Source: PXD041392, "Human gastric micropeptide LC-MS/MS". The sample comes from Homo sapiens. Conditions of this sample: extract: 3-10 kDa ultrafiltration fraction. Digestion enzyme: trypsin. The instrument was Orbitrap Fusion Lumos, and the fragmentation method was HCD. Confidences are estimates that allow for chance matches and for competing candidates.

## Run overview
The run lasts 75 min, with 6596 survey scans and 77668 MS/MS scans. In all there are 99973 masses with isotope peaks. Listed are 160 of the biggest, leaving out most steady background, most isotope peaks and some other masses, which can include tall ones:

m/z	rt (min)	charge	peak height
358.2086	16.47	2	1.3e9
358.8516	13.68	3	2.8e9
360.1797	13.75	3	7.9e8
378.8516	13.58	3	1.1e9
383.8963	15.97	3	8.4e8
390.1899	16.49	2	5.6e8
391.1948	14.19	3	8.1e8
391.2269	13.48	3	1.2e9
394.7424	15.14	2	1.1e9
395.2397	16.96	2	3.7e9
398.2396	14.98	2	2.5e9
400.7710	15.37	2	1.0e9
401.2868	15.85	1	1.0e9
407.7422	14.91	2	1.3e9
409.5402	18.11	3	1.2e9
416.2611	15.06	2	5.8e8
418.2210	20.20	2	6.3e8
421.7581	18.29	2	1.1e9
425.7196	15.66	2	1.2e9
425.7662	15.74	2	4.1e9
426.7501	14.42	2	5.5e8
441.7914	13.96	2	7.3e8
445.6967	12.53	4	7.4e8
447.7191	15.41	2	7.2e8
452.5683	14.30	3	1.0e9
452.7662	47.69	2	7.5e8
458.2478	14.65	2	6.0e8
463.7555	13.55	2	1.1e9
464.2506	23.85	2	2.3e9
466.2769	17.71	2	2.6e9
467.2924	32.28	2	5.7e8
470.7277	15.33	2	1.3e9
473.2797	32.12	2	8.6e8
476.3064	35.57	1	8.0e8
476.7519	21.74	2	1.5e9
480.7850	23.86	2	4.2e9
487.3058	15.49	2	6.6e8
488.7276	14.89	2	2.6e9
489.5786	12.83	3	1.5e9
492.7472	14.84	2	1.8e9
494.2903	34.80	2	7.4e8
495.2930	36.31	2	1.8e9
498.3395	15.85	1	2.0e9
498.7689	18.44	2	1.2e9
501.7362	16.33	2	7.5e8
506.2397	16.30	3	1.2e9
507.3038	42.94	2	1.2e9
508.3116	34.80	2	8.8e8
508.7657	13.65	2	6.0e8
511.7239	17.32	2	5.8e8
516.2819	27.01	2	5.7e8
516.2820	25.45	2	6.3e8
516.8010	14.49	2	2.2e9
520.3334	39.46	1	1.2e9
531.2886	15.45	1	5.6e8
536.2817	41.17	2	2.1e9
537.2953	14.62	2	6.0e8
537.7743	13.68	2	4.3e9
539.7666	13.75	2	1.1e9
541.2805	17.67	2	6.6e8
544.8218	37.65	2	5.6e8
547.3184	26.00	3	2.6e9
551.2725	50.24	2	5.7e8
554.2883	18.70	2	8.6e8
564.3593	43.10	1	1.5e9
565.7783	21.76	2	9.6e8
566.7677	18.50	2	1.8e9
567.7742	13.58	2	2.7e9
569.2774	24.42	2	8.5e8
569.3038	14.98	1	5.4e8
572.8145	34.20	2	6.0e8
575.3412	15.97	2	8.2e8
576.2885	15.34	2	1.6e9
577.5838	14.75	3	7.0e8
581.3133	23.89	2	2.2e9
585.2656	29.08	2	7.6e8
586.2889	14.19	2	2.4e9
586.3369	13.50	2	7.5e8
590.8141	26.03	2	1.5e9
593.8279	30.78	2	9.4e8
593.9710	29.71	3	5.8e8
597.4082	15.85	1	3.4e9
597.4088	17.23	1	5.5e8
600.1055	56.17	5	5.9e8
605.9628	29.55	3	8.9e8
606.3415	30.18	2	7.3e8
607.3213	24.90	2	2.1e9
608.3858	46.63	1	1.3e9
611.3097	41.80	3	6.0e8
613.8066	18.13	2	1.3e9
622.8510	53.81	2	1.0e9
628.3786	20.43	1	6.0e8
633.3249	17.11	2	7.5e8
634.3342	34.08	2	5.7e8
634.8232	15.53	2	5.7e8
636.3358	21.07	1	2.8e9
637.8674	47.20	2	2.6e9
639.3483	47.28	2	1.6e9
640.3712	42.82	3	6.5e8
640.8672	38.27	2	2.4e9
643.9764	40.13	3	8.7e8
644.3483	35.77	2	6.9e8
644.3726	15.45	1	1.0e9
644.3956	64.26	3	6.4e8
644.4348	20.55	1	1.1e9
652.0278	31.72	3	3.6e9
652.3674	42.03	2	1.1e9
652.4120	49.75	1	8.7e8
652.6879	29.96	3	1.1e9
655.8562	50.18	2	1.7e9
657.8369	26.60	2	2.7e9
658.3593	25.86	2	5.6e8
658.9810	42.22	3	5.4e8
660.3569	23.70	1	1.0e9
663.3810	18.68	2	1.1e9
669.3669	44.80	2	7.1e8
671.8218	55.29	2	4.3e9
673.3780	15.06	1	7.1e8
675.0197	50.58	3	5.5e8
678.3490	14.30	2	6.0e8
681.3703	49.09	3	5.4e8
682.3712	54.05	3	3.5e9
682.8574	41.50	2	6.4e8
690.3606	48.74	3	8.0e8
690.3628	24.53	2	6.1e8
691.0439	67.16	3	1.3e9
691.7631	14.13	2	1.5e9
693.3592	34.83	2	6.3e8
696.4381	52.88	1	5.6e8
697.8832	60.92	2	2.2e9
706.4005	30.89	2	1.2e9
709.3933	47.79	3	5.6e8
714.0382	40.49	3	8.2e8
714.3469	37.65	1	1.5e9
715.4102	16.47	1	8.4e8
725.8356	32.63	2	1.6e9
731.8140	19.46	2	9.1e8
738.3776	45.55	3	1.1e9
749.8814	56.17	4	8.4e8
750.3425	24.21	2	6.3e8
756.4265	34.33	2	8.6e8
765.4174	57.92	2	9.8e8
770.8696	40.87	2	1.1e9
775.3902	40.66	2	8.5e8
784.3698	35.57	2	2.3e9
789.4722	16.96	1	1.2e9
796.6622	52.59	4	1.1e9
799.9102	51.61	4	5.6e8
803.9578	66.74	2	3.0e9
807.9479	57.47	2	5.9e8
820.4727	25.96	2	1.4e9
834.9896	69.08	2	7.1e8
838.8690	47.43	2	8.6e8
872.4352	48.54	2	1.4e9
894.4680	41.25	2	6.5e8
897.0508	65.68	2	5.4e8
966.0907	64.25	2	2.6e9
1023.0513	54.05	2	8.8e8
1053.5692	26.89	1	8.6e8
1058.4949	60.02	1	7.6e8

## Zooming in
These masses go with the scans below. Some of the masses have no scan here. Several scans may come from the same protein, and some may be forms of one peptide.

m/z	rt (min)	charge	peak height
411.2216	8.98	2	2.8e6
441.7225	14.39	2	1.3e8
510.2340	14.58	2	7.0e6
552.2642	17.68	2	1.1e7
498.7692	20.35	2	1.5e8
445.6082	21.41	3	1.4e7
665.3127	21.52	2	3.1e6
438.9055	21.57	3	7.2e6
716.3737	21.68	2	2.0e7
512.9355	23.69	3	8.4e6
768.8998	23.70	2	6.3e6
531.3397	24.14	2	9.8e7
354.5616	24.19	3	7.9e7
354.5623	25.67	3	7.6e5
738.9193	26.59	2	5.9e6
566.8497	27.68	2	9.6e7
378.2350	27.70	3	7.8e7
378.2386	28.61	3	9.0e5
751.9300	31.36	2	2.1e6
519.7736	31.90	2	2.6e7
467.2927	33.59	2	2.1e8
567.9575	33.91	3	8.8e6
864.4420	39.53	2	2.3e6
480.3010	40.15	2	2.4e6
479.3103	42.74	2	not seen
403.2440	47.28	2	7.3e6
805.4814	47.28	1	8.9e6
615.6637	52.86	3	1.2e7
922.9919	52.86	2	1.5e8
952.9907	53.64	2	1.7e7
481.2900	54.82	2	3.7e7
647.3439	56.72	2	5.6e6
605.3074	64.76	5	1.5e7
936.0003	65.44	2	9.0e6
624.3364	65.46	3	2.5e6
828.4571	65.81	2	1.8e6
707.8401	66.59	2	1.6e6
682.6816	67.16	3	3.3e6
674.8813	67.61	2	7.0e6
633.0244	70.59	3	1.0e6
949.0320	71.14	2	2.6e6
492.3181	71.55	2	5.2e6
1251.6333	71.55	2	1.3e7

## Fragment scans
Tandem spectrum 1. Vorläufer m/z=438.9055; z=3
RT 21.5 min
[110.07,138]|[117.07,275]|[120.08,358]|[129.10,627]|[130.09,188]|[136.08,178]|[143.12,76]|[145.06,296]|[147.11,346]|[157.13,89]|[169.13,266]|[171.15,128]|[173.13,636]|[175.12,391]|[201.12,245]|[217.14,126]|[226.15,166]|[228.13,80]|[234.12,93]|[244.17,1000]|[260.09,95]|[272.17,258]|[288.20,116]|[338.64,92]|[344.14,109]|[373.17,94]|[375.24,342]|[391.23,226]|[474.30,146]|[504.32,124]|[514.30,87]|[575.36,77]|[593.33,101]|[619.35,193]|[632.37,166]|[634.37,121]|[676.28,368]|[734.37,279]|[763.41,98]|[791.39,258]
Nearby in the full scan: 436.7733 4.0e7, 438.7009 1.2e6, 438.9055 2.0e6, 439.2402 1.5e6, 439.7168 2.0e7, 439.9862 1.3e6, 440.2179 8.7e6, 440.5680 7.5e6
Best match: none found

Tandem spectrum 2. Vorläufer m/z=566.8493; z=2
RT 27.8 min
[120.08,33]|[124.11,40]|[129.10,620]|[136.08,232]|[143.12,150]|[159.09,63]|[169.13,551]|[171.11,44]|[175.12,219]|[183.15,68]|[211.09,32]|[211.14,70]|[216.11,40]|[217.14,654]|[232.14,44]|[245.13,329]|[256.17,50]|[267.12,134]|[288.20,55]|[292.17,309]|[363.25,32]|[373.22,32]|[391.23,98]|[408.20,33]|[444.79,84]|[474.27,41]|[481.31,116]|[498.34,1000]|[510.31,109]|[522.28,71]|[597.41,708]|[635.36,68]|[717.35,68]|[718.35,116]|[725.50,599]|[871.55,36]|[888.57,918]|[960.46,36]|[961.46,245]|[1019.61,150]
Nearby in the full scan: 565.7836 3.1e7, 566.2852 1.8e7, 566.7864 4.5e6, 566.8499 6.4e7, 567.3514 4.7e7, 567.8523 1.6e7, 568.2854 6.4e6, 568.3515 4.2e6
Best match: IMYKVPLIR (99%)
What each peak is:
* 498.34 = y4
* 888.57 = y7
* 597.41 = y5
* 217.14 = a2
* 725.50 = y6
* 245.13 = b2
* 292.17 = internal-YK
* 136.08 = Imm-Y
* 175.12 = y1
* 1019.61 = y8
* 481.31 = y4-NH3
* 510.31 = y8++
* 391.23 = internal-YKV
* 444.79 = y7++
* 522.28 = internal-MYKV
* 211.14 = internal-PL
* 635.36 = b5
* 183.15 = internal-PL-CO
* 288.20 = y2
* 871.55 = y7-NH3
* 408.20 = b3
* 363.25 = y6++

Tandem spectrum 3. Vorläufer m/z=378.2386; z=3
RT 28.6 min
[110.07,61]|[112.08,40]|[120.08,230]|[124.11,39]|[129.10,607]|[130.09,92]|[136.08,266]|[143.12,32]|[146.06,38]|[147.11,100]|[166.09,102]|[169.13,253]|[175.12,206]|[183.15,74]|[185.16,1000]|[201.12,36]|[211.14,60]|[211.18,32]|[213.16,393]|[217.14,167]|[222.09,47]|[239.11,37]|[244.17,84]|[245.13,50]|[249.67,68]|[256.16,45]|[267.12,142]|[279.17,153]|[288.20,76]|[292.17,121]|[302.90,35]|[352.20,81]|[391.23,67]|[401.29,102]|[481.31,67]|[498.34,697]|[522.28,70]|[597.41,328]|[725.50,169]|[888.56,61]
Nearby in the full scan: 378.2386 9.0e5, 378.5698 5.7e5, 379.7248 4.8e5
Same neutral mass as scan 2, in a different charge state. Recurring here: that scan's b2, y1, y2, y4, y5 and y6.
Best match: IMYKVPLIR (90%)
What each peak is:
* 498.34 = y4
* 597.41 = y5
* 136.08 = Imm-Y
* 175.12 = y1
* 725.50 = y6
* 217.14 = a2
* 401.29 = y3
* 288.20 = y2
* 522.28 = internal-MYKV
* 249.67 = y4++
* 391.23 = internal-YKV
* 481.31 = y4-NH3
* 245.13 = b2

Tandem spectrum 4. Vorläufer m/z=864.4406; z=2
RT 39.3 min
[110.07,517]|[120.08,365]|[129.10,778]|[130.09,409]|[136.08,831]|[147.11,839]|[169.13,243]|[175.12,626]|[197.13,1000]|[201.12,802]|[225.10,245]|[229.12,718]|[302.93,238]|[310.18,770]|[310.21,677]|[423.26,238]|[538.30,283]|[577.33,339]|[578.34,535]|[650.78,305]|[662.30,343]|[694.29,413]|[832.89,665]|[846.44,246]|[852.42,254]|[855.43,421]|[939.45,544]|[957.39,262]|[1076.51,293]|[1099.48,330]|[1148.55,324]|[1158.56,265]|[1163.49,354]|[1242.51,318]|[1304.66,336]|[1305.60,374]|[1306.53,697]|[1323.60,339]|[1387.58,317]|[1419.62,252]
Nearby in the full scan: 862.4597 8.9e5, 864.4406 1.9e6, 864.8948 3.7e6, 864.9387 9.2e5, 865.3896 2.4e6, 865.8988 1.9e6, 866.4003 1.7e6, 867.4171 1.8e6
Best match: [Delta:H(2)C(2)]-LGLLDNHSSEFNVTR (85%); alternatively another sequence or form (15%)
What each peak is:
* 197.13 = b2
* 310.21 = b3
* 175.12 = y1
* 939.45 = y8
* 110.07 = Imm-H
* 855.43 = precursor-H2O++
* 1305.60 = y11
* 120.08 = Imm-F
* 1076.51 = y9
* 852.42 = y7
* 169.13 = a2

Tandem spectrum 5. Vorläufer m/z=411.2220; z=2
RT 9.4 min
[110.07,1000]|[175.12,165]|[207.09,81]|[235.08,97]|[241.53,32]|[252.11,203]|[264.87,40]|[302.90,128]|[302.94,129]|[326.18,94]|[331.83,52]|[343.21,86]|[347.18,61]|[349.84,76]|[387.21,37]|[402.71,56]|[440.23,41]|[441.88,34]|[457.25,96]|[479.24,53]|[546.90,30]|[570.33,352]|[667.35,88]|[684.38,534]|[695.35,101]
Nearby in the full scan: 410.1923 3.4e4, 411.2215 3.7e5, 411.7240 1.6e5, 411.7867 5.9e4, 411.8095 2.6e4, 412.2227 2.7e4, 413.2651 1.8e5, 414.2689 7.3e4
Best match: HNLNPAR (99%)
What each peak is:
* 110.07 = Imm-H
* 684.38 = y6
* 570.33 = y5
* 252.11 = b2
* 175.12 = y1
* 235.08 = b2-NH3
* 457.25 = y4
* 326.18 = y3-NH3
* 667.35 = y6-NH3
* 343.21 = y3
* 347.18 = b3-H2O
* 402.71 = precursor-NH3++
* 479.24 = b4
* 440.23 = y4-NH3

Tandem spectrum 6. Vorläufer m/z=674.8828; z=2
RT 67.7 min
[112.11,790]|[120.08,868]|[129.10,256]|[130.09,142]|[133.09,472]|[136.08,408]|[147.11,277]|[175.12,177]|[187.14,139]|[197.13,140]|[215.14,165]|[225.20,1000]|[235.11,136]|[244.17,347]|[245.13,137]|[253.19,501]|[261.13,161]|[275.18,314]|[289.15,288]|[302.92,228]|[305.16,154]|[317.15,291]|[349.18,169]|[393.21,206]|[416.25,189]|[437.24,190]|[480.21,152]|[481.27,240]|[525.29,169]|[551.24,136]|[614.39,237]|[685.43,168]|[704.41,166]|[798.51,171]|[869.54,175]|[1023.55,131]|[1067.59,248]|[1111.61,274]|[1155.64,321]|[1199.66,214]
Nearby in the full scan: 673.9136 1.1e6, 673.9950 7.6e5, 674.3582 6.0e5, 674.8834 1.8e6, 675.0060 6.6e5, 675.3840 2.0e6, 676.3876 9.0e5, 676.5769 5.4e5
Best match: unassigned

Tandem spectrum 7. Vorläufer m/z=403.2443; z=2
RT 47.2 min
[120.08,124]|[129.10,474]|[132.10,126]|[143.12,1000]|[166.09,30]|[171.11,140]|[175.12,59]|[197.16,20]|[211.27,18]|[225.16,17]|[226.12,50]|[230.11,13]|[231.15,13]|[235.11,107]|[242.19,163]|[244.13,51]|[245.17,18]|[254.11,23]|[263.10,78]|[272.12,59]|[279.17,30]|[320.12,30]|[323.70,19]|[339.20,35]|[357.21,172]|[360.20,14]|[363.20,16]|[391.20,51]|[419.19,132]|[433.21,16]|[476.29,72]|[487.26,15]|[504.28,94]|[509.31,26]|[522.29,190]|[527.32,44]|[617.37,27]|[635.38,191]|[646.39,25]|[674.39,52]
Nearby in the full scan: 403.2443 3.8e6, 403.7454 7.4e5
Best match: GLLKDFL (90%)
What each peak is:
* 143.12 = a2
* 635.38 = y5
* 522.29 = y4
* 357.21 = internal-LKD
* 242.19 = internal-LK
* 171.11 = b2
* 132.10 = y1
* 120.08 = Imm-F
* 235.11 = internal-DF-CO
* 504.28 = y4-H2O
* 263.10 = internal-DF
* 674.39 = b6
* 244.13 = internal-KD
* 391.20 = internal-KDF
* 527.32 = b5
* 279.17 = y2
* 617.37 = y5-H2O
* 509.31 = b5-H2O
* 646.39 = a6

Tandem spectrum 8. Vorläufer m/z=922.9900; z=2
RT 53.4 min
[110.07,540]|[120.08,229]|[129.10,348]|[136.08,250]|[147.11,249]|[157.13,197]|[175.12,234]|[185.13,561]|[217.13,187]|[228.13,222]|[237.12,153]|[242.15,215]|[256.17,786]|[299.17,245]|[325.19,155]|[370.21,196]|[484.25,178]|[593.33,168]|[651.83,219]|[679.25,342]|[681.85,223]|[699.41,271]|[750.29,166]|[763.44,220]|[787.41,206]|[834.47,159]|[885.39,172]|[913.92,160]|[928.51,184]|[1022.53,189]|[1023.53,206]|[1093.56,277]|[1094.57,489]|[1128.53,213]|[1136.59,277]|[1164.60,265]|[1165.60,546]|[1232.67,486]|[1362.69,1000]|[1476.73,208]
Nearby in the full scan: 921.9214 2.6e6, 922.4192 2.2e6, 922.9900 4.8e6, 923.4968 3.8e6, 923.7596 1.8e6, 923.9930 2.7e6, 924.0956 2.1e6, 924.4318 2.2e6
Best match: LAALNPESNTAGLDIFAK (99%)
What each peak is:
* 1362.69 = y13
* 256.17 = b3
* 185.13 = b2
* 129.10 = y1-H2O
* 1136.59 = y11
* 147.11 = y1
* 299.17 = internal-ALN
* 120.08 = Imm-F
* 681.85 = y13++
* 763.44 = y7
* 242.15 = internal-AGL
* 1476.73 = y14
* 157.13 = a2
* 370.21 = internal-AALN
* 593.33 = y5
* 834.47 = y8
* 325.19 = internal-LNP

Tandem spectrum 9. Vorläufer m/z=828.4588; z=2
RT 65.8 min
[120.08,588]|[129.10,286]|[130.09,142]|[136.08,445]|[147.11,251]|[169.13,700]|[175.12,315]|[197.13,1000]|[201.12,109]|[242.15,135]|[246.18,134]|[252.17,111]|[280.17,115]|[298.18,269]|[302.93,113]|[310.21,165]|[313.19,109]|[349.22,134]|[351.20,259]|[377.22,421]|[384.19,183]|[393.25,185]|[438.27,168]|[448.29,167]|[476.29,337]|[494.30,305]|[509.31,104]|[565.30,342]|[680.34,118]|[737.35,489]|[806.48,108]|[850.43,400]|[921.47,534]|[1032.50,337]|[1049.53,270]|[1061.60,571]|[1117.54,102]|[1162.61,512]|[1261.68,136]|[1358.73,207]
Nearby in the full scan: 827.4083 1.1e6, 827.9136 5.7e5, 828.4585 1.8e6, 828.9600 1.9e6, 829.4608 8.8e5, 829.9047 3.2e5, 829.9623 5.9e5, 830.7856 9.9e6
Best match: [Delta:H(2)C(2)]-LGTPVLQALGDGDFVK (75%); alternatively another sequence or form (25%)
What each peak is:
* 197.13 = b2
* 169.13 = a2
* 120.08 = Imm-F
* 921.47 = y9
* 1162.61 = y11
* 737.35 = y7
* 377.22 = b4-H2O
* 850.43 = y8
* 565.30 = y5
* 1032.50 = y10-NH3
* 476.29 = b5-H2O
* 494.30 = b5
* 129.10 = y1-H2O
* 1049.53 = y10
* 298.18 = b3
* 147.11 = y1
* 1358.73 = y13
* 393.25 = y3
* 438.27 = internal-PVLQ
* 310.21 = internal-PVL
* 130.09 = y1-NH3
* 1261.68 = y12
* 242.15 = internal-LQ
* 246.18 = y2
* 280.17 = b3-H2O
* 313.19 = internal-LQA
* 806.48 = b8

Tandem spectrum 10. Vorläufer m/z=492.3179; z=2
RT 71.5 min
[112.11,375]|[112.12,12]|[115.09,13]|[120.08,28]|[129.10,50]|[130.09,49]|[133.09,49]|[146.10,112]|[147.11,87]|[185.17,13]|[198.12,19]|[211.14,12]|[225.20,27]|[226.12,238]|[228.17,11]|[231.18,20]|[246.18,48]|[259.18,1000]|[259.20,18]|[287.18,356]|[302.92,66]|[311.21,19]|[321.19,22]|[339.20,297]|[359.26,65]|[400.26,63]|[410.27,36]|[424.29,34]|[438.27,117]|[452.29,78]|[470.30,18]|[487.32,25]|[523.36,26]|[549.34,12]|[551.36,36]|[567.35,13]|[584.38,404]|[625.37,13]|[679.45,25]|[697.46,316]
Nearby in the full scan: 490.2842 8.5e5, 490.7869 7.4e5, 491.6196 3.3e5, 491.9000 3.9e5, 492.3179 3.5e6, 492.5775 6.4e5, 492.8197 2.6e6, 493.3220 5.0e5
Best match: [Delta:H(2)C(2)]-FIIPQIVK (85%); alternatively another sequence or form (15%)
What each peak is:
* 259.18 = a2
* 584.38 = y5
* 287.18 = b2
* 697.46 = y6
* 339.20 = internal-IPQ
* 226.12 = internal-PQ
* 438.27 = internal-PQIV
* 146.10 = a1
* 147.11 = y1
* 452.29 = internal-IIPQ
* 359.26 = y3
* 400.26 = b3
* 129.10 = y1-H2O
* 130.09 = y1-NH3
* 246.18 = y2
* 120.08 = Imm-F
* 487.32 = y4
* 198.12 = internal-PQ-CO
* 470.30 = y4-NH3
* 567.35 = y5-NH3
* 625.37 = b5
* 211.14 = internal-IP
* 228.17 = y2-H2O

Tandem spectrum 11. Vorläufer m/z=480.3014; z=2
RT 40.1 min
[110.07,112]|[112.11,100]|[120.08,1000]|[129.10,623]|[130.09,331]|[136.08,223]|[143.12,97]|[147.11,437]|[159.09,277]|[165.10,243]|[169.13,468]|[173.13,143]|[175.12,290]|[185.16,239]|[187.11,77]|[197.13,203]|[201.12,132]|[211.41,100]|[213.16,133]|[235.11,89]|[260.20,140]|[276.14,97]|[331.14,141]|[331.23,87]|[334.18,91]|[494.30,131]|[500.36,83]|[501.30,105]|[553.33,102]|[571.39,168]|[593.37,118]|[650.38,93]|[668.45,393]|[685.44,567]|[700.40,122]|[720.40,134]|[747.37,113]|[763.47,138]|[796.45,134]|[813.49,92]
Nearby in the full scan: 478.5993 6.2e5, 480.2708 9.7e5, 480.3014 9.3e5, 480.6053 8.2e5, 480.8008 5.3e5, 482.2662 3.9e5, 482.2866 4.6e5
Best match: [Delta:H(2)C(2)]-GLLKDFLK (70%); alternatively another sequence or form (30%)
What each peak is:
* 120.08 = Imm-F
* 129.10 = y1-H2O
* 169.13 = a2
* 147.11 = y1
* 130.09 = y1-NH3
* 197.13 = b2
* 260.20 = y2
* 763.47 = y6
* 796.45 = b7-NH3
* 700.40 = b6
* 553.33 = b5
* 650.38 = y5
* 813.49 = b7

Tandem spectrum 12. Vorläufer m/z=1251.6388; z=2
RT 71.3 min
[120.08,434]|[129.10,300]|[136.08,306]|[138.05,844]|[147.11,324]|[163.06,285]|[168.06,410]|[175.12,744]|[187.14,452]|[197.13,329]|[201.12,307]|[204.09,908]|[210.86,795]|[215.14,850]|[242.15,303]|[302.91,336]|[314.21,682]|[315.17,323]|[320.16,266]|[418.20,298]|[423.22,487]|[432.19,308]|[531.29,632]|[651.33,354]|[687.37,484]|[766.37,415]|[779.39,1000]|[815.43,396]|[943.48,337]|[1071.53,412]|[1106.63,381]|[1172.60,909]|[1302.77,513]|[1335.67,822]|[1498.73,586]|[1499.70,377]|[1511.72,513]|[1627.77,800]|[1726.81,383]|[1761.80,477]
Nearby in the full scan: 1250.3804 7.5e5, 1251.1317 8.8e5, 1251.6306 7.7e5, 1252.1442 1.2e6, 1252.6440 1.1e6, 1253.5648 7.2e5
Best match: FATLTELVEYYTQQQGVLQDR (99%)
What each peak is:
* 1172.60 = y10
* 1335.67 = y11
* 1627.77 = y13
* 175.12 = y1
* 531.29 = y4
* 1498.73 = y12
* 687.37 = y6
* 120.08 = Imm-F
* 815.43 = y7
* 1726.81 = y14
* 943.48 = y8
* 136.08 = Imm-Y
* 418.20 = y3
* 320.16 = b3

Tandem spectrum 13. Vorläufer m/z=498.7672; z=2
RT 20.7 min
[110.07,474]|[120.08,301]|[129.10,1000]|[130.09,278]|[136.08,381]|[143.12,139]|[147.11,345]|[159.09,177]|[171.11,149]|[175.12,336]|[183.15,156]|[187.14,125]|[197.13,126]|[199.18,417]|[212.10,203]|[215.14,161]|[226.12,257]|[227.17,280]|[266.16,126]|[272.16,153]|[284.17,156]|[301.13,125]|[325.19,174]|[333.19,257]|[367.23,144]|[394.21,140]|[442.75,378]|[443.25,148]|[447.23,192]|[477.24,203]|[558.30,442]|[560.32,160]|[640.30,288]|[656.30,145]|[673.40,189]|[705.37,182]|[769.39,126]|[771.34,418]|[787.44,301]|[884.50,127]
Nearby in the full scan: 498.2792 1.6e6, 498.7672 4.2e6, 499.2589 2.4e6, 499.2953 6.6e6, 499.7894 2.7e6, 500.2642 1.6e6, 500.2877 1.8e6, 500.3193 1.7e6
Best match: KYFPQWK (99%)
What each peak is:
* 129.10 = y1-H2O
* 558.30 = y4
* 136.08 = Imm-Y
* 147.11 = y1
* 120.08 = Imm-F
* 130.09 = y1-NH3
* 333.19 = y2
* 705.37 = y5
* 159.09 = Imm-W

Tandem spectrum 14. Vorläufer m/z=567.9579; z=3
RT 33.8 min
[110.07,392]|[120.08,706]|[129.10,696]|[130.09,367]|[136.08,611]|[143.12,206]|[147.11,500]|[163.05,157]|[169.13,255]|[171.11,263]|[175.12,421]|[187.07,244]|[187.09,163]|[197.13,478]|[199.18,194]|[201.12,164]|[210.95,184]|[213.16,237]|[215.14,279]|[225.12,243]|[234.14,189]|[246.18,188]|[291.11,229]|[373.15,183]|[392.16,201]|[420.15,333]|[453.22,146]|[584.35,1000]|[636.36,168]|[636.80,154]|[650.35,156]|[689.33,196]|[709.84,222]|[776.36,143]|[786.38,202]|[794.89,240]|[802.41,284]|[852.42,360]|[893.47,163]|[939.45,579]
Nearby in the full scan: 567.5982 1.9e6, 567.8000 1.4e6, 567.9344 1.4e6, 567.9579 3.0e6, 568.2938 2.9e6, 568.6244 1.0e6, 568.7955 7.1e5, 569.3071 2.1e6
Against scan 4, this peptide measures about 26.01 Da lighter. The peaks in common include that scan's y1, y7 and y8. Shifted by that mass: scan 4's b2 to 171.11.
Best match: LGLLDNHSSEFNVTR (99%)
What each peak is:
* 120.08 = Imm-F
* 939.45 = y8
* 175.12 = y1
* 110.07 = Imm-H
* 852.42 = y7
* 171.11 = b2
* 794.89 = y14++
* 709.84 = y12++
* 143.12 = a2
* 786.38 = y14-NH3++
* 636.36 = y5

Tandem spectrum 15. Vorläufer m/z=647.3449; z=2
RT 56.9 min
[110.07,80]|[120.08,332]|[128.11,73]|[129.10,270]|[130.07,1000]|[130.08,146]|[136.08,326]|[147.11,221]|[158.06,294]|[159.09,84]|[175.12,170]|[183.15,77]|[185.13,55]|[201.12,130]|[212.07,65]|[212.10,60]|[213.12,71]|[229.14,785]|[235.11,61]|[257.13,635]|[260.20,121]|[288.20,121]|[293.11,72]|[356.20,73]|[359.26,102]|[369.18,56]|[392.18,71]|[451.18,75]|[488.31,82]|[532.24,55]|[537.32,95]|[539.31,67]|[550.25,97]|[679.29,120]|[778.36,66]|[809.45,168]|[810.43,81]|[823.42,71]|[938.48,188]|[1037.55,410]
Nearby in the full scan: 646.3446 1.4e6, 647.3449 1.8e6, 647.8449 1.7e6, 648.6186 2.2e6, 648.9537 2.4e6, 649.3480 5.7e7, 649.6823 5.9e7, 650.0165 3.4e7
Best match: [Delta:H(2)C(2)]-MVVESAYEVIK (85%); alternatively another sequence or form (15%)
What each peak is:
* 130.07 = a1
* 229.14 = a2
* 257.13 = b2
* 1037.55 = y9
* 136.08 = Imm-Y
* 158.06 = b1
* 129.10 = y1-H2O
* 147.11 = y1
* 938.48 = y8
* 809.45 = y7
* 130.08 = y1-NH3
* 260.20 = y2
* 359.26 = y3
* 488.31 = y4
* 356.20 = b3
* 293.11 = internal-YE
* 235.11 = internal-AY

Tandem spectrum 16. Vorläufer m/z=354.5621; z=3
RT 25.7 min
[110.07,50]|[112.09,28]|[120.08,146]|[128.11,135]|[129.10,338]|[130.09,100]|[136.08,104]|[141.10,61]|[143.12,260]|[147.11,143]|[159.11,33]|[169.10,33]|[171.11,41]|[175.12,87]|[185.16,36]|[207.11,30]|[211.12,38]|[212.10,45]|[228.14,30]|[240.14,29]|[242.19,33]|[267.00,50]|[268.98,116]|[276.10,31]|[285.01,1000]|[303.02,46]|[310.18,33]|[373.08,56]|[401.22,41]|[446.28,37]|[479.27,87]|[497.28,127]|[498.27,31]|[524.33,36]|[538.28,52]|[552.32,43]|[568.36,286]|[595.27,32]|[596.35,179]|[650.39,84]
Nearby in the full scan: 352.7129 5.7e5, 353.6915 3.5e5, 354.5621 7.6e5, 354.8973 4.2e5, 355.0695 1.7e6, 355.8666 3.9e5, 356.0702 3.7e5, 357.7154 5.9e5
Best match: GLLKDFLKK (90%)
What each peak is:
* 129.10 = y1-H2O
* 143.12 = a2
* 120.08 = Imm-F
* 147.11 = y1
* 130.09 = y1-NH3
* 650.39 = y5
* 171.11 = b2
* 446.28 = y7++

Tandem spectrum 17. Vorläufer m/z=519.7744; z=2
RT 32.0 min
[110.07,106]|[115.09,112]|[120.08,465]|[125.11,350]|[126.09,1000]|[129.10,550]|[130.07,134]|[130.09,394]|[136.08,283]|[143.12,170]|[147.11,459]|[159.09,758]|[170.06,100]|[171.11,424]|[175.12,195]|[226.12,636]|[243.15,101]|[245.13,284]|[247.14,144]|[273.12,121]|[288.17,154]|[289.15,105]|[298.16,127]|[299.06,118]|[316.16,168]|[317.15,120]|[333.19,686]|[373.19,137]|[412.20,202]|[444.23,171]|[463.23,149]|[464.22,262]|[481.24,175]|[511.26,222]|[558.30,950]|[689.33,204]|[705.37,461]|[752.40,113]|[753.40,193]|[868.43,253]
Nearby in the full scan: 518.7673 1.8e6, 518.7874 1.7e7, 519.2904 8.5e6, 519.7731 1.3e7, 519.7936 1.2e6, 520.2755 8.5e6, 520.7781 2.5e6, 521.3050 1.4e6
Against scan 13, the neutral mass is about 42.01 Da heavier. Recurring here: that scan's y1, y2, y4 and y5.
Best match: [Acetyl]-KYFPQWK (90%)
What each peak is:
* 558.30 = y4
* 159.09 = Imm-W
* 333.19 = y2
* 226.12 = internal-PQ
* 129.10 = y1-H2O
* 120.08 = Imm-F
* 705.37 = y5
* 147.11 = y1
* 171.11 = b1
* 130.09 = y1-NH3
* 245.13 = internal-FP
* 136.08 = Imm-Y
* 464.22 = b3-NH3
* 868.43 = y6
* 511.26 = precursor-NH3++
* 689.33 = b5-NH3
* 412.20 = internal-PQW
* 481.24 = b3
* 444.23 = y3-NH3
* 143.12 = a1
* 316.16 = b2-H2O
* 463.23 = b3-H2O
* 373.19 = internal-FPQ
* 317.15 = b2-NH3

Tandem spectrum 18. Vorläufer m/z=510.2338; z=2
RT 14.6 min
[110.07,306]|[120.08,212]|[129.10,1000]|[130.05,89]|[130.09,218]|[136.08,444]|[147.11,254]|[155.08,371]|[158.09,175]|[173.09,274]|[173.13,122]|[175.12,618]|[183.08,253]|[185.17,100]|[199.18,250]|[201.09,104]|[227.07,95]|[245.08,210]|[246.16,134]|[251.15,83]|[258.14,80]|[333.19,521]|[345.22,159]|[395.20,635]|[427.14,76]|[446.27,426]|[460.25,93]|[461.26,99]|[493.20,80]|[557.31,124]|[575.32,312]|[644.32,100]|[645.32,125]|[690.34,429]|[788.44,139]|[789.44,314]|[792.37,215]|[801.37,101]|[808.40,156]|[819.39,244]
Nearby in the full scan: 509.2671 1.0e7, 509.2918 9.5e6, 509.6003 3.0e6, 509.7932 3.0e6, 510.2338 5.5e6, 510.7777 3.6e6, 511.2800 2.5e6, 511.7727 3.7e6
Best match: EAEDELSAR (99%)
What each peak is:
* 175.12 = y1
* 333.19 = y3
* 690.34 = y6
* 446.27 = y4
* 575.32 = y5
* 173.09 = a2
* 183.08 = b2-H2O
* 819.39 = y7
* 158.09 = y1-NH3
* 246.16 = y2
* 557.31 = y5-H2O
* 201.09 = b2
* 801.37 = y7-H2O
* 427.14 = b4-H2O

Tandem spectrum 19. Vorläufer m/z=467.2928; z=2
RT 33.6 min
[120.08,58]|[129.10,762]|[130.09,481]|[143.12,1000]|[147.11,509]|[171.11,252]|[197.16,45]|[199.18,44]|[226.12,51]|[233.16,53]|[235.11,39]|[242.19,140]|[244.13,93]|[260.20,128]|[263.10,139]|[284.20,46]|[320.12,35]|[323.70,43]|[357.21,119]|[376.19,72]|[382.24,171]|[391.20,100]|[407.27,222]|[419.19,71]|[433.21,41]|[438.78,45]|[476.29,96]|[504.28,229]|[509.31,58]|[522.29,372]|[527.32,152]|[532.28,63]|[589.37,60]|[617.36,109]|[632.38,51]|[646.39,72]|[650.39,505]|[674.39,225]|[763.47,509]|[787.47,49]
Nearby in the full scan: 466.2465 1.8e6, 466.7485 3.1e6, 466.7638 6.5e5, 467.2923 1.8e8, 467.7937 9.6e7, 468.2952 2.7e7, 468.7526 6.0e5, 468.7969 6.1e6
Compared with scan 16, the neutral mass is about 128.09 Da lighter. The peaks in common include scan 16's b2 and y1. Moved by the same mass, divided by the ion's charge: that scan's y5 to 522.29 (y4 here), y7++ to 382.24 (y6++ here).
Best match: GLLKDFLK (99%)
What each peak is:
* 143.12 = a2
* 129.10 = y1-H2O
* 147.11 = y1
* 763.47 = y6
* 650.39 = y5
* 130.09 = y1-NH3
* 522.29 = y4
* 171.11 = b2
* 504.28 = y4-H2O
* 674.39 = b6
* 407.27 = y3
* 382.24 = y6++
* 527.32 = b5
* 242.19 = y2-H2O
* 263.10 = internal-DF
* 260.20 = y2
* 357.21 = internal-LKD
* 391.20 = internal-KDF
* 244.13 = internal-KD
* 646.39 = a6
* 376.19 = internal-DFL
* 120.08 = Imm-F
* 509.31 = b5-H2O
* 632.38 = y5-H2O
* 787.47 = b7
* 284.20 = b3
* 438.78 = y7++
* 235.11 = internal-DF-CO

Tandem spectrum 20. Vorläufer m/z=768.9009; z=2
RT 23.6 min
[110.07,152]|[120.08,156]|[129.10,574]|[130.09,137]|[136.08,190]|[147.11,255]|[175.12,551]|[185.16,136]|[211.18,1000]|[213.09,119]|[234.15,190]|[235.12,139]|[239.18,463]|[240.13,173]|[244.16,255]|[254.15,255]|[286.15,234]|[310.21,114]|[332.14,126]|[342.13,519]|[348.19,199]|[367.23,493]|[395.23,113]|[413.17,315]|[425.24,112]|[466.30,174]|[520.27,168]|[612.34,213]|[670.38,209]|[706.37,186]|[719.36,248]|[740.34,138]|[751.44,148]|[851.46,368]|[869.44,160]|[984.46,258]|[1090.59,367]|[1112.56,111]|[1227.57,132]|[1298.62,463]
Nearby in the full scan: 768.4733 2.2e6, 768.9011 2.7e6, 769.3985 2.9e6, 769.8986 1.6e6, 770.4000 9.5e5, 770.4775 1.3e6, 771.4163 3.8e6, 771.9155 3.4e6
Best match: [Delta:H(2)C(2)]-IVADKDYSVTANSK (85%); alternatively another sequence or form (15%)
What each peak is:
* 211.18 = a2
* 129.10 = y1-H2O
* 239.18 = b2
* 1298.62 = y12
* 984.46 = y9
* 147.11 = y1
* 348.19 = y3
* 234.15 = y2
* 136.08 = Imm-Y
* 706.37 = y7
* 520.27 = y5
* 869.44 = y8
* 130.09 = y1-NH3
* 1227.57 = y11
* 310.21 = b3
* 425.24 = b4
* 1112.56 = y10

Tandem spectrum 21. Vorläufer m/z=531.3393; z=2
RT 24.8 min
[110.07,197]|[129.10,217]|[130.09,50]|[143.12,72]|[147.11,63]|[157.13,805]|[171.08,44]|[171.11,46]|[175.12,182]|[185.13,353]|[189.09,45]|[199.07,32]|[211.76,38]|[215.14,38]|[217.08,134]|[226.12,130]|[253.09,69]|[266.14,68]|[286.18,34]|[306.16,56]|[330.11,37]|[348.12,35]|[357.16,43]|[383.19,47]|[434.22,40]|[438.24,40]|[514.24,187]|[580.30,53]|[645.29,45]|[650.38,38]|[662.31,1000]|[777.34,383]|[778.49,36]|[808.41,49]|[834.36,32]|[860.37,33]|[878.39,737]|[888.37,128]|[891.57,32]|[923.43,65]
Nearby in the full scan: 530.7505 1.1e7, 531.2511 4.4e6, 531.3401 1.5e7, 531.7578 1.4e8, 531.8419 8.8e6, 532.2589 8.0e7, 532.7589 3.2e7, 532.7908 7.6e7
The same neutral mass as scan 16, in a different charge state. The peaks in common include that scan's b2, y1 and y5.
Best match: GLLKDFLKK (90%)
What each peak is:
* 129.10 = y1-H2O
* 143.12 = a2
* 147.11 = y1
* 130.09 = y1-NH3
* 171.11 = b2
* 650.38 = y5
* 778.49 = y6
* 891.57 = y7

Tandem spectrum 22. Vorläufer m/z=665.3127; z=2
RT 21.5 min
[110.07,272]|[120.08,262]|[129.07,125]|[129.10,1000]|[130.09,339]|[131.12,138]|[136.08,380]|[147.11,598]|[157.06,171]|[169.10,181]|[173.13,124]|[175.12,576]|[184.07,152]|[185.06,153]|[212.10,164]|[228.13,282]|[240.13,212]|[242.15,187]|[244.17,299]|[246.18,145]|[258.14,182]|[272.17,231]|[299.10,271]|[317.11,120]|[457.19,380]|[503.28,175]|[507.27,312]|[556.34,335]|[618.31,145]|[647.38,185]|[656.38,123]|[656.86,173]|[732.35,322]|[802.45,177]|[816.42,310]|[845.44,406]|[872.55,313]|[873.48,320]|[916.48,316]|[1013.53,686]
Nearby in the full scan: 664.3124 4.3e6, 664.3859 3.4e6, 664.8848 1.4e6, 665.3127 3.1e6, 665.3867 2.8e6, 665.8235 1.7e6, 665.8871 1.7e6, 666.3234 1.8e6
Best match: N[Deamidated]SNPALNDNLEK (45%); alternatively NSN[Deamidated]PALNDNLEK (45%)
The doubt is over which residue is modified.
What each peak is for the first candidate:
* 129.10 = y1-H2O
* 1013.53 = y9
* 147.11 = y1
* 845.44 = y7
* 130.09 = y1-NH3
* 732.35 = y6
* 916.48 = y8
* 507.27 = y9++
* 299.10 = b3-H2O
* 258.14 = y2-H2O
* 503.28 = y4
* 185.06 = b2-H2O
* 618.31 = y5
* 317.11 = b3

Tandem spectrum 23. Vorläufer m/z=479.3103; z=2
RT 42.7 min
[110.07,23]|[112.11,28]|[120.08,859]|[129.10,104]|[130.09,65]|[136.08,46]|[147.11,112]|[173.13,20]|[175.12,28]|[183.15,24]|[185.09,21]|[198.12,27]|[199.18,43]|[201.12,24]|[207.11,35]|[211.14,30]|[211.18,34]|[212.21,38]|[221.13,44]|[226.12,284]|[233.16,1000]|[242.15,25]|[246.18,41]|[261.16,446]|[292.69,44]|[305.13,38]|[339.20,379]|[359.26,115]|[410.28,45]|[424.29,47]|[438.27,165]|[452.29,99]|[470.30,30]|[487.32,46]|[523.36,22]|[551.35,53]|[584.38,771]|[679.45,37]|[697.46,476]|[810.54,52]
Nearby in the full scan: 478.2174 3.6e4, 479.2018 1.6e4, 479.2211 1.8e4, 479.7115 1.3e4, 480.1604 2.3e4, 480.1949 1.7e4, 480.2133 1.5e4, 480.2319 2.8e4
Relative to scan 10, this peptide measures about 26.02 Da lighter. Recurring here: that scan's y1, y2, y3, y4, y5 and y6. Moved by the same mass: scan 10's b2 to 261.16.
Best match: FIIPQIVK (99%)
What each peak is:
* 233.16 = a2
* 120.08 = Imm-F
* 584.38 = y5
* 697.46 = y6
* 261.16 = b2
* 339.20 = internal-IPQ
* 226.12 = internal-PQ
* 438.27 = internal-PQIV
* 359.26 = y3
* 147.11 = y1
* 129.10 = y1-H2O
* 452.29 = internal-IIPQ
* 130.09 = y1-NH3
* 810.54 = y7
* 487.32 = y4
* 292.69 = y5++
* 246.18 = y2
* 211.14 = internal-IP
* 470.30 = precursor-H2O++
* 198.12 = internal-PQ-CO
* 242.15 = internal-QI
* 183.15 = internal-IP-CO

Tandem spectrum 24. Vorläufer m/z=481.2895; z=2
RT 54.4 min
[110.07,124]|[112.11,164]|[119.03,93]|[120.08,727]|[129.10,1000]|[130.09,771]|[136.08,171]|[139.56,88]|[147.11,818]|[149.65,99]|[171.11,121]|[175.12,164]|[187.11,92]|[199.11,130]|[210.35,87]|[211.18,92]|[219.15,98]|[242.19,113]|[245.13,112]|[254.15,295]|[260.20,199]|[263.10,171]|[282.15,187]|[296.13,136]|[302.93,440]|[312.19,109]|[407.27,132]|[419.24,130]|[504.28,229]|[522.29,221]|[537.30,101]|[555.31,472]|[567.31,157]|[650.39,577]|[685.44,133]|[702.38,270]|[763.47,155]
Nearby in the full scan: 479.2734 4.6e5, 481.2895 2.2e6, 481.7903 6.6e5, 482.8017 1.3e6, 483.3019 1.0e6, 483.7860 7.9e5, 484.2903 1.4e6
Relative to scan 19, this peptide measures about 27.99 Da heavier. Shared peaks include scan 19's y1, y2, y3, y4, y5 and y6. Shifted by that mass: that scan's b2 to 199.11, b3 to 312.19, b5 to 555.31, b6 to 702.38.
Best match: [Formyl]-GLLKDFLK (90%)
What each peak is:
* 129.10 = y1-H2O
* 147.11 = y1
* 130.09 = y1-NH3
* 120.08 = Imm-F
* 650.39 = y5
* 555.31 = b5
* 702.38 = b6
* 504.28 = y4-H2O
* 522.29 = y4
* 260.20 = y2
* 263.10 = internal-DF
* 763.47 = y6
* 407.27 = y3
* 199.11 = b2
* 171.11 = a2
* 242.19 = y2-H2O
* 312.19 = b3
* 537.30 = b5-H2O

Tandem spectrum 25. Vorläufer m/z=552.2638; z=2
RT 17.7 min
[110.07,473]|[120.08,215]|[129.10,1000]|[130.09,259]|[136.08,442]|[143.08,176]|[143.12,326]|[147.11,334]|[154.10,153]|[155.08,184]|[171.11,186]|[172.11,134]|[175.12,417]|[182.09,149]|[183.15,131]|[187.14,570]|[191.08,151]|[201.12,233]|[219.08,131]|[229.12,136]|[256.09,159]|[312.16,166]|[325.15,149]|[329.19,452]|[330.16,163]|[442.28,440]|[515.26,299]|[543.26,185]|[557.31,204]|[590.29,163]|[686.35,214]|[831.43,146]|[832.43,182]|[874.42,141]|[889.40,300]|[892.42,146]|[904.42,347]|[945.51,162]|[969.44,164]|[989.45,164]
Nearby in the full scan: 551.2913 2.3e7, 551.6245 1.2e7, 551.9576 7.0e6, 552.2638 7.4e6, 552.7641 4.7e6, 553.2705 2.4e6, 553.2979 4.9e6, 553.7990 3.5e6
Best match: QASMEDIPGR (99%)
What each peak is:
* 329.19 = y3
* 442.28 = y4
* 175.12 = y1
* 904.42 = y8
* 686.35 = y6
* 557.31 = y5
* 543.26 = precursor-H2O++
* 182.09 = b2-H2O
* 172.11 = a2

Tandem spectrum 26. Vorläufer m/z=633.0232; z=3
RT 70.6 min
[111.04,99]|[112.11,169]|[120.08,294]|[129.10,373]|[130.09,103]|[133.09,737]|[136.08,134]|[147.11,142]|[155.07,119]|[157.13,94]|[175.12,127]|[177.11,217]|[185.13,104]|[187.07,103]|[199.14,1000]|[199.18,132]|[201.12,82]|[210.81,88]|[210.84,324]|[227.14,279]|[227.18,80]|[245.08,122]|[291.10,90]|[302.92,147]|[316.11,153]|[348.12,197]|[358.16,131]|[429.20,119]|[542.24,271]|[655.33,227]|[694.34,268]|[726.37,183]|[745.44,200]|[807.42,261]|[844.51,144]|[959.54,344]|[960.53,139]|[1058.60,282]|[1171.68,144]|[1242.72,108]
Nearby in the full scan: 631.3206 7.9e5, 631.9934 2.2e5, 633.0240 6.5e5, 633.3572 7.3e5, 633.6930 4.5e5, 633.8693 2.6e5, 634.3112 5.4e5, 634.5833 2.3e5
Best match: [Delta:H(2)C(2)]-SLADELALVDVLEDKLK (85%); alternatively another sequence or form (15%)
What each peak is:
* 199.14 = a2
* 129.10 = y1-H2O
* 959.54 = y8
* 1058.60 = y9
* 227.14 = b2
* 542.24 = b5
* 655.33 = b6
* 745.44 = y6
* 726.37 = b7
* 316.11 = internal-ADE
* 1171.68 = y10
* 844.51 = y7
* 147.11 = y1
* 358.16 = internal-DEL
* 245.08 = internal-DE
* 429.20 = internal-LADE
* 1242.72 = y11
* 185.13 = internal-LA
* 187.07 = internal-AD
* 130.09 = y1-NH3
* 157.13 = internal-LA-CO

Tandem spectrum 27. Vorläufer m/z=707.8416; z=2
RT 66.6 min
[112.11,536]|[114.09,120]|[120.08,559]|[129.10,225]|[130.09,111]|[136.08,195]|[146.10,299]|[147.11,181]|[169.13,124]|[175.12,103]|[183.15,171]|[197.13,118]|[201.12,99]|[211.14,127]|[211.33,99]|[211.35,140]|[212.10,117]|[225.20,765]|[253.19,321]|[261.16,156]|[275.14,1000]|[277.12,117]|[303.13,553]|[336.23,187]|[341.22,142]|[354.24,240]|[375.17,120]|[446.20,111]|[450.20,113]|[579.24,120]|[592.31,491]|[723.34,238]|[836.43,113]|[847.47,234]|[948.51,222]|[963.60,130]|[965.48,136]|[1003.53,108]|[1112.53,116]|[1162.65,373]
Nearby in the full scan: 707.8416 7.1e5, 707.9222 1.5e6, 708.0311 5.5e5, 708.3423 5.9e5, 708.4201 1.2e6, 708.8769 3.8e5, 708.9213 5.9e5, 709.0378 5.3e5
Best match: [Delta:H(2)C(2)]-EFFEIMPNYAK (90%)
What each peak is:
* 275.14 = a2
* 120.08 = Imm-F
* 303.13 = b2
* 592.31 = y5
* 723.34 = y6
* 129.10 = y1-H2O
* 136.08 = Imm-Y
* 147.11 = y1
* 965.48 = y8
* 375.17 = internal-PNY
* 579.24 = b4
* 277.12 = internal-FE
* 212.10 = internal-PN
* 1112.53 = y9
* 836.43 = y7
* 450.20 = b3
* 446.20 = internal-PNYA
* 130.09 = y1-NH3
* 201.12 = y2-NH3

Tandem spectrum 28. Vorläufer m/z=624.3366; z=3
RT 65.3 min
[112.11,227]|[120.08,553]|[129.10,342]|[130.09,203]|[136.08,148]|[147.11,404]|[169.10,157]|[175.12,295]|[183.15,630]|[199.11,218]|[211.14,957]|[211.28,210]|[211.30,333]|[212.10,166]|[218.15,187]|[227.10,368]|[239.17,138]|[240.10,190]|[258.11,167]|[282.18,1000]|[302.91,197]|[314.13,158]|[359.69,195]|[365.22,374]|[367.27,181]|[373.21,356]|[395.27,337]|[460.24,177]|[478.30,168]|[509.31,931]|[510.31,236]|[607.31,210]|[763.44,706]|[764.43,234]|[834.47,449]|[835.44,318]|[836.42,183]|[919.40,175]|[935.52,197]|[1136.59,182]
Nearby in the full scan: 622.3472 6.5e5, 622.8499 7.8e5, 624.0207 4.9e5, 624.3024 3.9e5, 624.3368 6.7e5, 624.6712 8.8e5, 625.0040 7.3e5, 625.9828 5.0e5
Compared with scan 8, the neutral mass is about 26.02 Da heavier. The peaks in common include that scan's y1, y7, y8 and y11. Shifted by that mass: that scan's b3 to 282.18.
Best match: [Delta:H(2)C(2)]-LAALNPESNTAGLDIFAK (85%); alternatively another sequence or form (15%)
What each peak is:
* 282.18 = b3
* 211.14 = b2
* 509.31 = b5
* 763.44 = y7
* 183.15 = a2
* 120.08 = Imm-F
* 834.47 = y8
* 147.11 = y1
* 365.22 = y3
* 227.10 = internal-PE
* 373.21 = y7-H2O++
* 129.10 = y1-H2O
* 395.27 = b4
* 112.11 = a1
* 199.11 = internal-PE-CO
* 130.09 = y1-NH3
* 935.52 = y9
* 218.15 = y2
* 1136.59 = y11
* 367.27 = a4
* 478.30 = y4
* 212.10 = internal-NP
* 314.13 = internal-PES

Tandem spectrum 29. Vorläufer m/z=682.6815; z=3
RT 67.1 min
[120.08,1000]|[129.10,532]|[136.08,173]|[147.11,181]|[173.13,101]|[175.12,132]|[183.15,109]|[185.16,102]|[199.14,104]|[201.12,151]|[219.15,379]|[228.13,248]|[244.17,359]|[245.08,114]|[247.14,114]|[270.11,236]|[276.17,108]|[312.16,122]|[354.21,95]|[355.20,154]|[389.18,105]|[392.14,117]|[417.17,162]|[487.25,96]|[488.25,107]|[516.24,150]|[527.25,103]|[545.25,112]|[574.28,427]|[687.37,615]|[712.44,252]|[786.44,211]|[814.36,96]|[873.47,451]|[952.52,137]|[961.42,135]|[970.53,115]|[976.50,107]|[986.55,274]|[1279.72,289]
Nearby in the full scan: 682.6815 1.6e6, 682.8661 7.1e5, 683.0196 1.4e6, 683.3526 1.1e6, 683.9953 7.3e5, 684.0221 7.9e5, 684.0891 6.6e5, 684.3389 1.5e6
Best match: ESLSQPGDFVLSVLSDQPK (99%)
What each peak is:
* 120.08 = Imm-F
* 687.37 = y6
* 129.10 = y1-H2O
* 873.47 = y8
* 574.28 = y5
* 219.15 = internal-FV-CO
* 244.17 = y2
* 986.55 = y9
* 270.11 = internal-PGD
* 786.44 = y7
* 147.11 = y1
* 417.17 = internal-PGDF
* 355.20 = y3-NH3
* 201.12 = internal-SL
* 516.24 = internal-PGDFV
* 961.42 = b9
* 312.16 = b3-H2O
* 247.14 = internal-FV
* 545.25 = b5
* 527.25 = b5-H2O
* 173.13 = internal-SL-CO
* 814.36 = b8
* 487.25 = y4
* 354.21 = y3-H2O

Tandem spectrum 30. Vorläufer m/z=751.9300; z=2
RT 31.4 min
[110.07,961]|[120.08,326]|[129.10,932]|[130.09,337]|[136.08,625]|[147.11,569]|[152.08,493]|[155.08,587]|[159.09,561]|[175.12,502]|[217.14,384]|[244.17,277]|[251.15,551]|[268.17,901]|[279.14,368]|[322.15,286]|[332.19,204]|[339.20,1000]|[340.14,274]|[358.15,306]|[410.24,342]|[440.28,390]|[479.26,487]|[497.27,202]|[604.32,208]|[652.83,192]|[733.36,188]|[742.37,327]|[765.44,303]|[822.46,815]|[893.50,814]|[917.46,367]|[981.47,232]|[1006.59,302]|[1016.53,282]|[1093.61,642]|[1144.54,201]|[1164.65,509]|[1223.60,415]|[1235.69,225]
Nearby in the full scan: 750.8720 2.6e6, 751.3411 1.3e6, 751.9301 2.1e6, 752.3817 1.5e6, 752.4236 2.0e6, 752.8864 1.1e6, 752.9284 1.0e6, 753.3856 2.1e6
Best match: [Delta:H(2)C(2)]-AGLAASLAGPHSIVGR (85%); alternatively another sequence or form (15%)
What each peak is:
* 339.20 = b4
* 110.07 = Imm-H
* 268.17 = b3
* 822.46 = y8
* 893.50 = y9
* 1093.61 = y11
* 155.08 = b2
* 1164.65 = y12
* 175.12 = y1
* 479.26 = b6-H2O
* 410.24 = b5
* 765.44 = y7
* 1006.59 = y10
* 322.15 = internal-PHS
* 1235.69 = y13
* 497.27 = b6

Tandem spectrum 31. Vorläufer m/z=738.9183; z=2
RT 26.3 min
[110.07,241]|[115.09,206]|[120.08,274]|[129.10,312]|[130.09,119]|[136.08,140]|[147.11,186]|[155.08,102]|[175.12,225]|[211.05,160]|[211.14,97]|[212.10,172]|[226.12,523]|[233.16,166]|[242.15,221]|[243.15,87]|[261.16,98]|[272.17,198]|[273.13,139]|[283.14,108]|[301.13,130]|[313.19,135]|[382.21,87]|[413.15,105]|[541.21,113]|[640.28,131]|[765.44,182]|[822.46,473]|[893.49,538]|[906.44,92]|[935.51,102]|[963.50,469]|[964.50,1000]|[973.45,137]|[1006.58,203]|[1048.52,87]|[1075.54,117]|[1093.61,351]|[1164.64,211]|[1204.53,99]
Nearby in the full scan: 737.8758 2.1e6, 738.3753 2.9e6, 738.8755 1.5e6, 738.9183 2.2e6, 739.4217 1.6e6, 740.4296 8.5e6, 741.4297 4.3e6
Against scan 30, the neutral mass is about 26.02 Da lighter. The peaks in common include scan 30's y1, y7, y8, y9, y10, y11 and y12. Moved by the same mass: that scan's b3 to 242.15.
Best match: AGLAASLAGPHSIVGR (99%)
What each peak is:
* 893.49 = y9
* 226.12 = internal-AGP
* 822.46 = y8
* 1093.61 = y11
* 110.07 = Imm-H
* 175.12 = y1
* 242.15 = b3
* 1164.64 = y12
* 1006.58 = y10
* 765.44 = y7
* 313.19 = b4

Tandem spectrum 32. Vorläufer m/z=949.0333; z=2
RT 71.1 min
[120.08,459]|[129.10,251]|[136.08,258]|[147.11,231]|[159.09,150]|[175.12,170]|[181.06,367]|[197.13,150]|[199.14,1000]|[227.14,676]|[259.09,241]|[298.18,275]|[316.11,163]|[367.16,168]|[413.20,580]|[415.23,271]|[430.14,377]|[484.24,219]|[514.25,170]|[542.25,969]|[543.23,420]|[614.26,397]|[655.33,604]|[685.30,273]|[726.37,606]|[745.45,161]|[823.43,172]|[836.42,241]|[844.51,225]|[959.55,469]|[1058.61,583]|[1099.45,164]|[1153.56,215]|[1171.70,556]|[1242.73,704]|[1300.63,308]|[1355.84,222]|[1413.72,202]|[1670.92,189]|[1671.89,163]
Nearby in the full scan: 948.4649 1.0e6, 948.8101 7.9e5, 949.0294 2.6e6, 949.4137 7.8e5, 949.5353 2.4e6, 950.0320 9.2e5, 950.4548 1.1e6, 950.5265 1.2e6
The same neutral mass as scan 26, at another charge. Recurring here: that scan's b7, y1, y6, y7, y8, y9, y10 and y11.
Best match: [Delta:H(2)C(2)]-SLADELALVDVLEDKLK (80%); alternatively another sequence or form (20%)
What each peak is:
* 199.14 = a2
* 542.25 = b5
* 1242.73 = y11
* 227.14 = b2
* 726.37 = b7
* 655.33 = b6
* 1058.61 = y9
* 413.20 = b4
* 1171.70 = y10
* 959.55 = y8
* 298.18 = b3
* 129.10 = y1-H2O
* 147.11 = y1
* 844.51 = y7
* 1670.92 = y15
* 514.25 = a5
* 316.11 = internal-ADE
* 745.45 = y6

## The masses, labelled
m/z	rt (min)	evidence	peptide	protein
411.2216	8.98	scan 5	HNLNPAR	PGA3 (or a close relative)
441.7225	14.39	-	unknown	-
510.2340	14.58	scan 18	EAEDELSAR	LONP1
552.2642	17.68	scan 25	QASMEDIPGR	LXN
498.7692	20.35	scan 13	KYFPQWK	PGA3
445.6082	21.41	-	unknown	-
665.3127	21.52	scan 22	N[Deamidated]SNPALNDNLEK (site uncertain)	CLIC1
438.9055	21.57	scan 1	unknown	-
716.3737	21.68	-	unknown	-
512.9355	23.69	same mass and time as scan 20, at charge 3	[Delta:H(2)C(2)]-IVADKDYSVTANSK	LDHB
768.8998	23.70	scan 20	[Delta:H(2)C(2)]-IVADKDYSVTANSK	LDHB
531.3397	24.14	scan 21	GLLKDFLKK	PGA3 (or a close relative)
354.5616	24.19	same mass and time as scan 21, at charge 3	GLLKDFLKK	PGA3 (or a close relative)
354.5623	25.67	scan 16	GLLKDFLKK	PGA3 (or a close relative)
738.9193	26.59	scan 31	AGLAASLAGPHSIVGR	SOD3
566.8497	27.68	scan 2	IMYKVPLIR	PGA3 (or a close relative)
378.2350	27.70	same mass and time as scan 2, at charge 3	IMYKVPLIR	PGA3 (or a close relative)
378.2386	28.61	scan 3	IMYKVPLIR	PGA3 (or a close relative)
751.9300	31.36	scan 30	[Delta:H(2)C(2)]-AGLAASLAGPHSIVGR	SOD3
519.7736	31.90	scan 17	[Acetyl]-KYFPQWK	PGA3
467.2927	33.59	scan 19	GLLKDFLK	PGA3 (or a close relative)
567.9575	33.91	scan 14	LGLLDNHSSEFNVTR	LONP1
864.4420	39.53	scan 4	[Delta:H(2)C(2)]-LGLLDNHSSEFNVTR	LONP1
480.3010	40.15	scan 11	[Delta:H(2)C(2)]-GLLKDFLK (uncertain)	PGA3 (or a close relative), if the peptide is right
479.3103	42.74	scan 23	FIIPQIVK	LDHB
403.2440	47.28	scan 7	GLLKDFL	PGA3 (or a close relative)
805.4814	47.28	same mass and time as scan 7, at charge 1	GLLKDFL	PGA3 (or a close relative)
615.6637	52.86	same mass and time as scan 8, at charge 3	LAALNPESNTAGLDIFAK	CLIC1
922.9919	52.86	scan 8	LAALNPESNTAGLDIFAK	CLIC1
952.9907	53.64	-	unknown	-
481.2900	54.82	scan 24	[Formyl]-GLLKDFLK	PGA3 (or a close relative)
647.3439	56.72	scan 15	[Delta:H(2)C(2)]-MVVESAYEVIK	LDHB
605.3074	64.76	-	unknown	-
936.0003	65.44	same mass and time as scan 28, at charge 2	[Delta:H(2)C(2)]-LAALNPESNTAGLDIFAK	CLIC1
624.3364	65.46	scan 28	[Delta:H(2)C(2)]-LAALNPESNTAGLDIFAK	CLIC1
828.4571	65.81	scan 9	[Delta:H(2)C(2)]-LGTPVLQALGDGDFVK (uncertain)	PCK2, if the peptide is right
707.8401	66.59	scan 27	[Delta:H(2)C(2)]-EFFEIMPNYAK	PCCB
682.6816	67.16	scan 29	ESLSQPGDFVLSVLSDQPK	PTPN6
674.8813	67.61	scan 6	unknown	-
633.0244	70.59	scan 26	[Delta:H(2)C(2)]-SLADELALVDVLEDKLK	LDHB
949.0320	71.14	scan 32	[Delta:H(2)C(2)]-SLADELALVDVLEDKLK (uncertain)	LDHB, if the peptide is right
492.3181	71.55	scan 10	[Delta:H(2)C(2)]-FIIPQIVK	LDHB
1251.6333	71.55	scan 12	FATLTELVEYYTQQQGVLQDR	PTPN6

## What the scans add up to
- Scans 2, 3, 5, 7, 13, 16, 17, 19, 21 and 24: 6 peptides of Pepsin A-3 (PGA3, P0DJD8). These scans cover residues 16-24 and 36-58 of its 388 residues. 5 of the peptides could also come from a close relative. Scan 11 may belong here too.
- Scans 4, 14 and 18: 2 peptides of Lon protease homolog, mitochondrial (LONP1, P36776). These scans cover residues 245-253 and 445-459 of its 959 residues.
- Scans 8, 22 and 28: 2 peptides of Chloride intracellular channel protein 1 (CLIC1, O00299). These scans cover residues 96-113 and 120-131 of its 241 residues.
- Scans 10, 15, 20, 23 and 26: 4 peptides of L-lactate dehydrogenase B chain (LDHB, P07195). These scans cover residues 44-60, 78-91, 120-127 and 234-244 of its 334 residues. Scan 32 may belong here too.
- Scans 12 and 29: 2 peptides of Tyrosine-protein phosphatase non-receptor type 6 (PTPN6, P29350). These scans cover residues 69-89 and 137-155 of its 595 residues.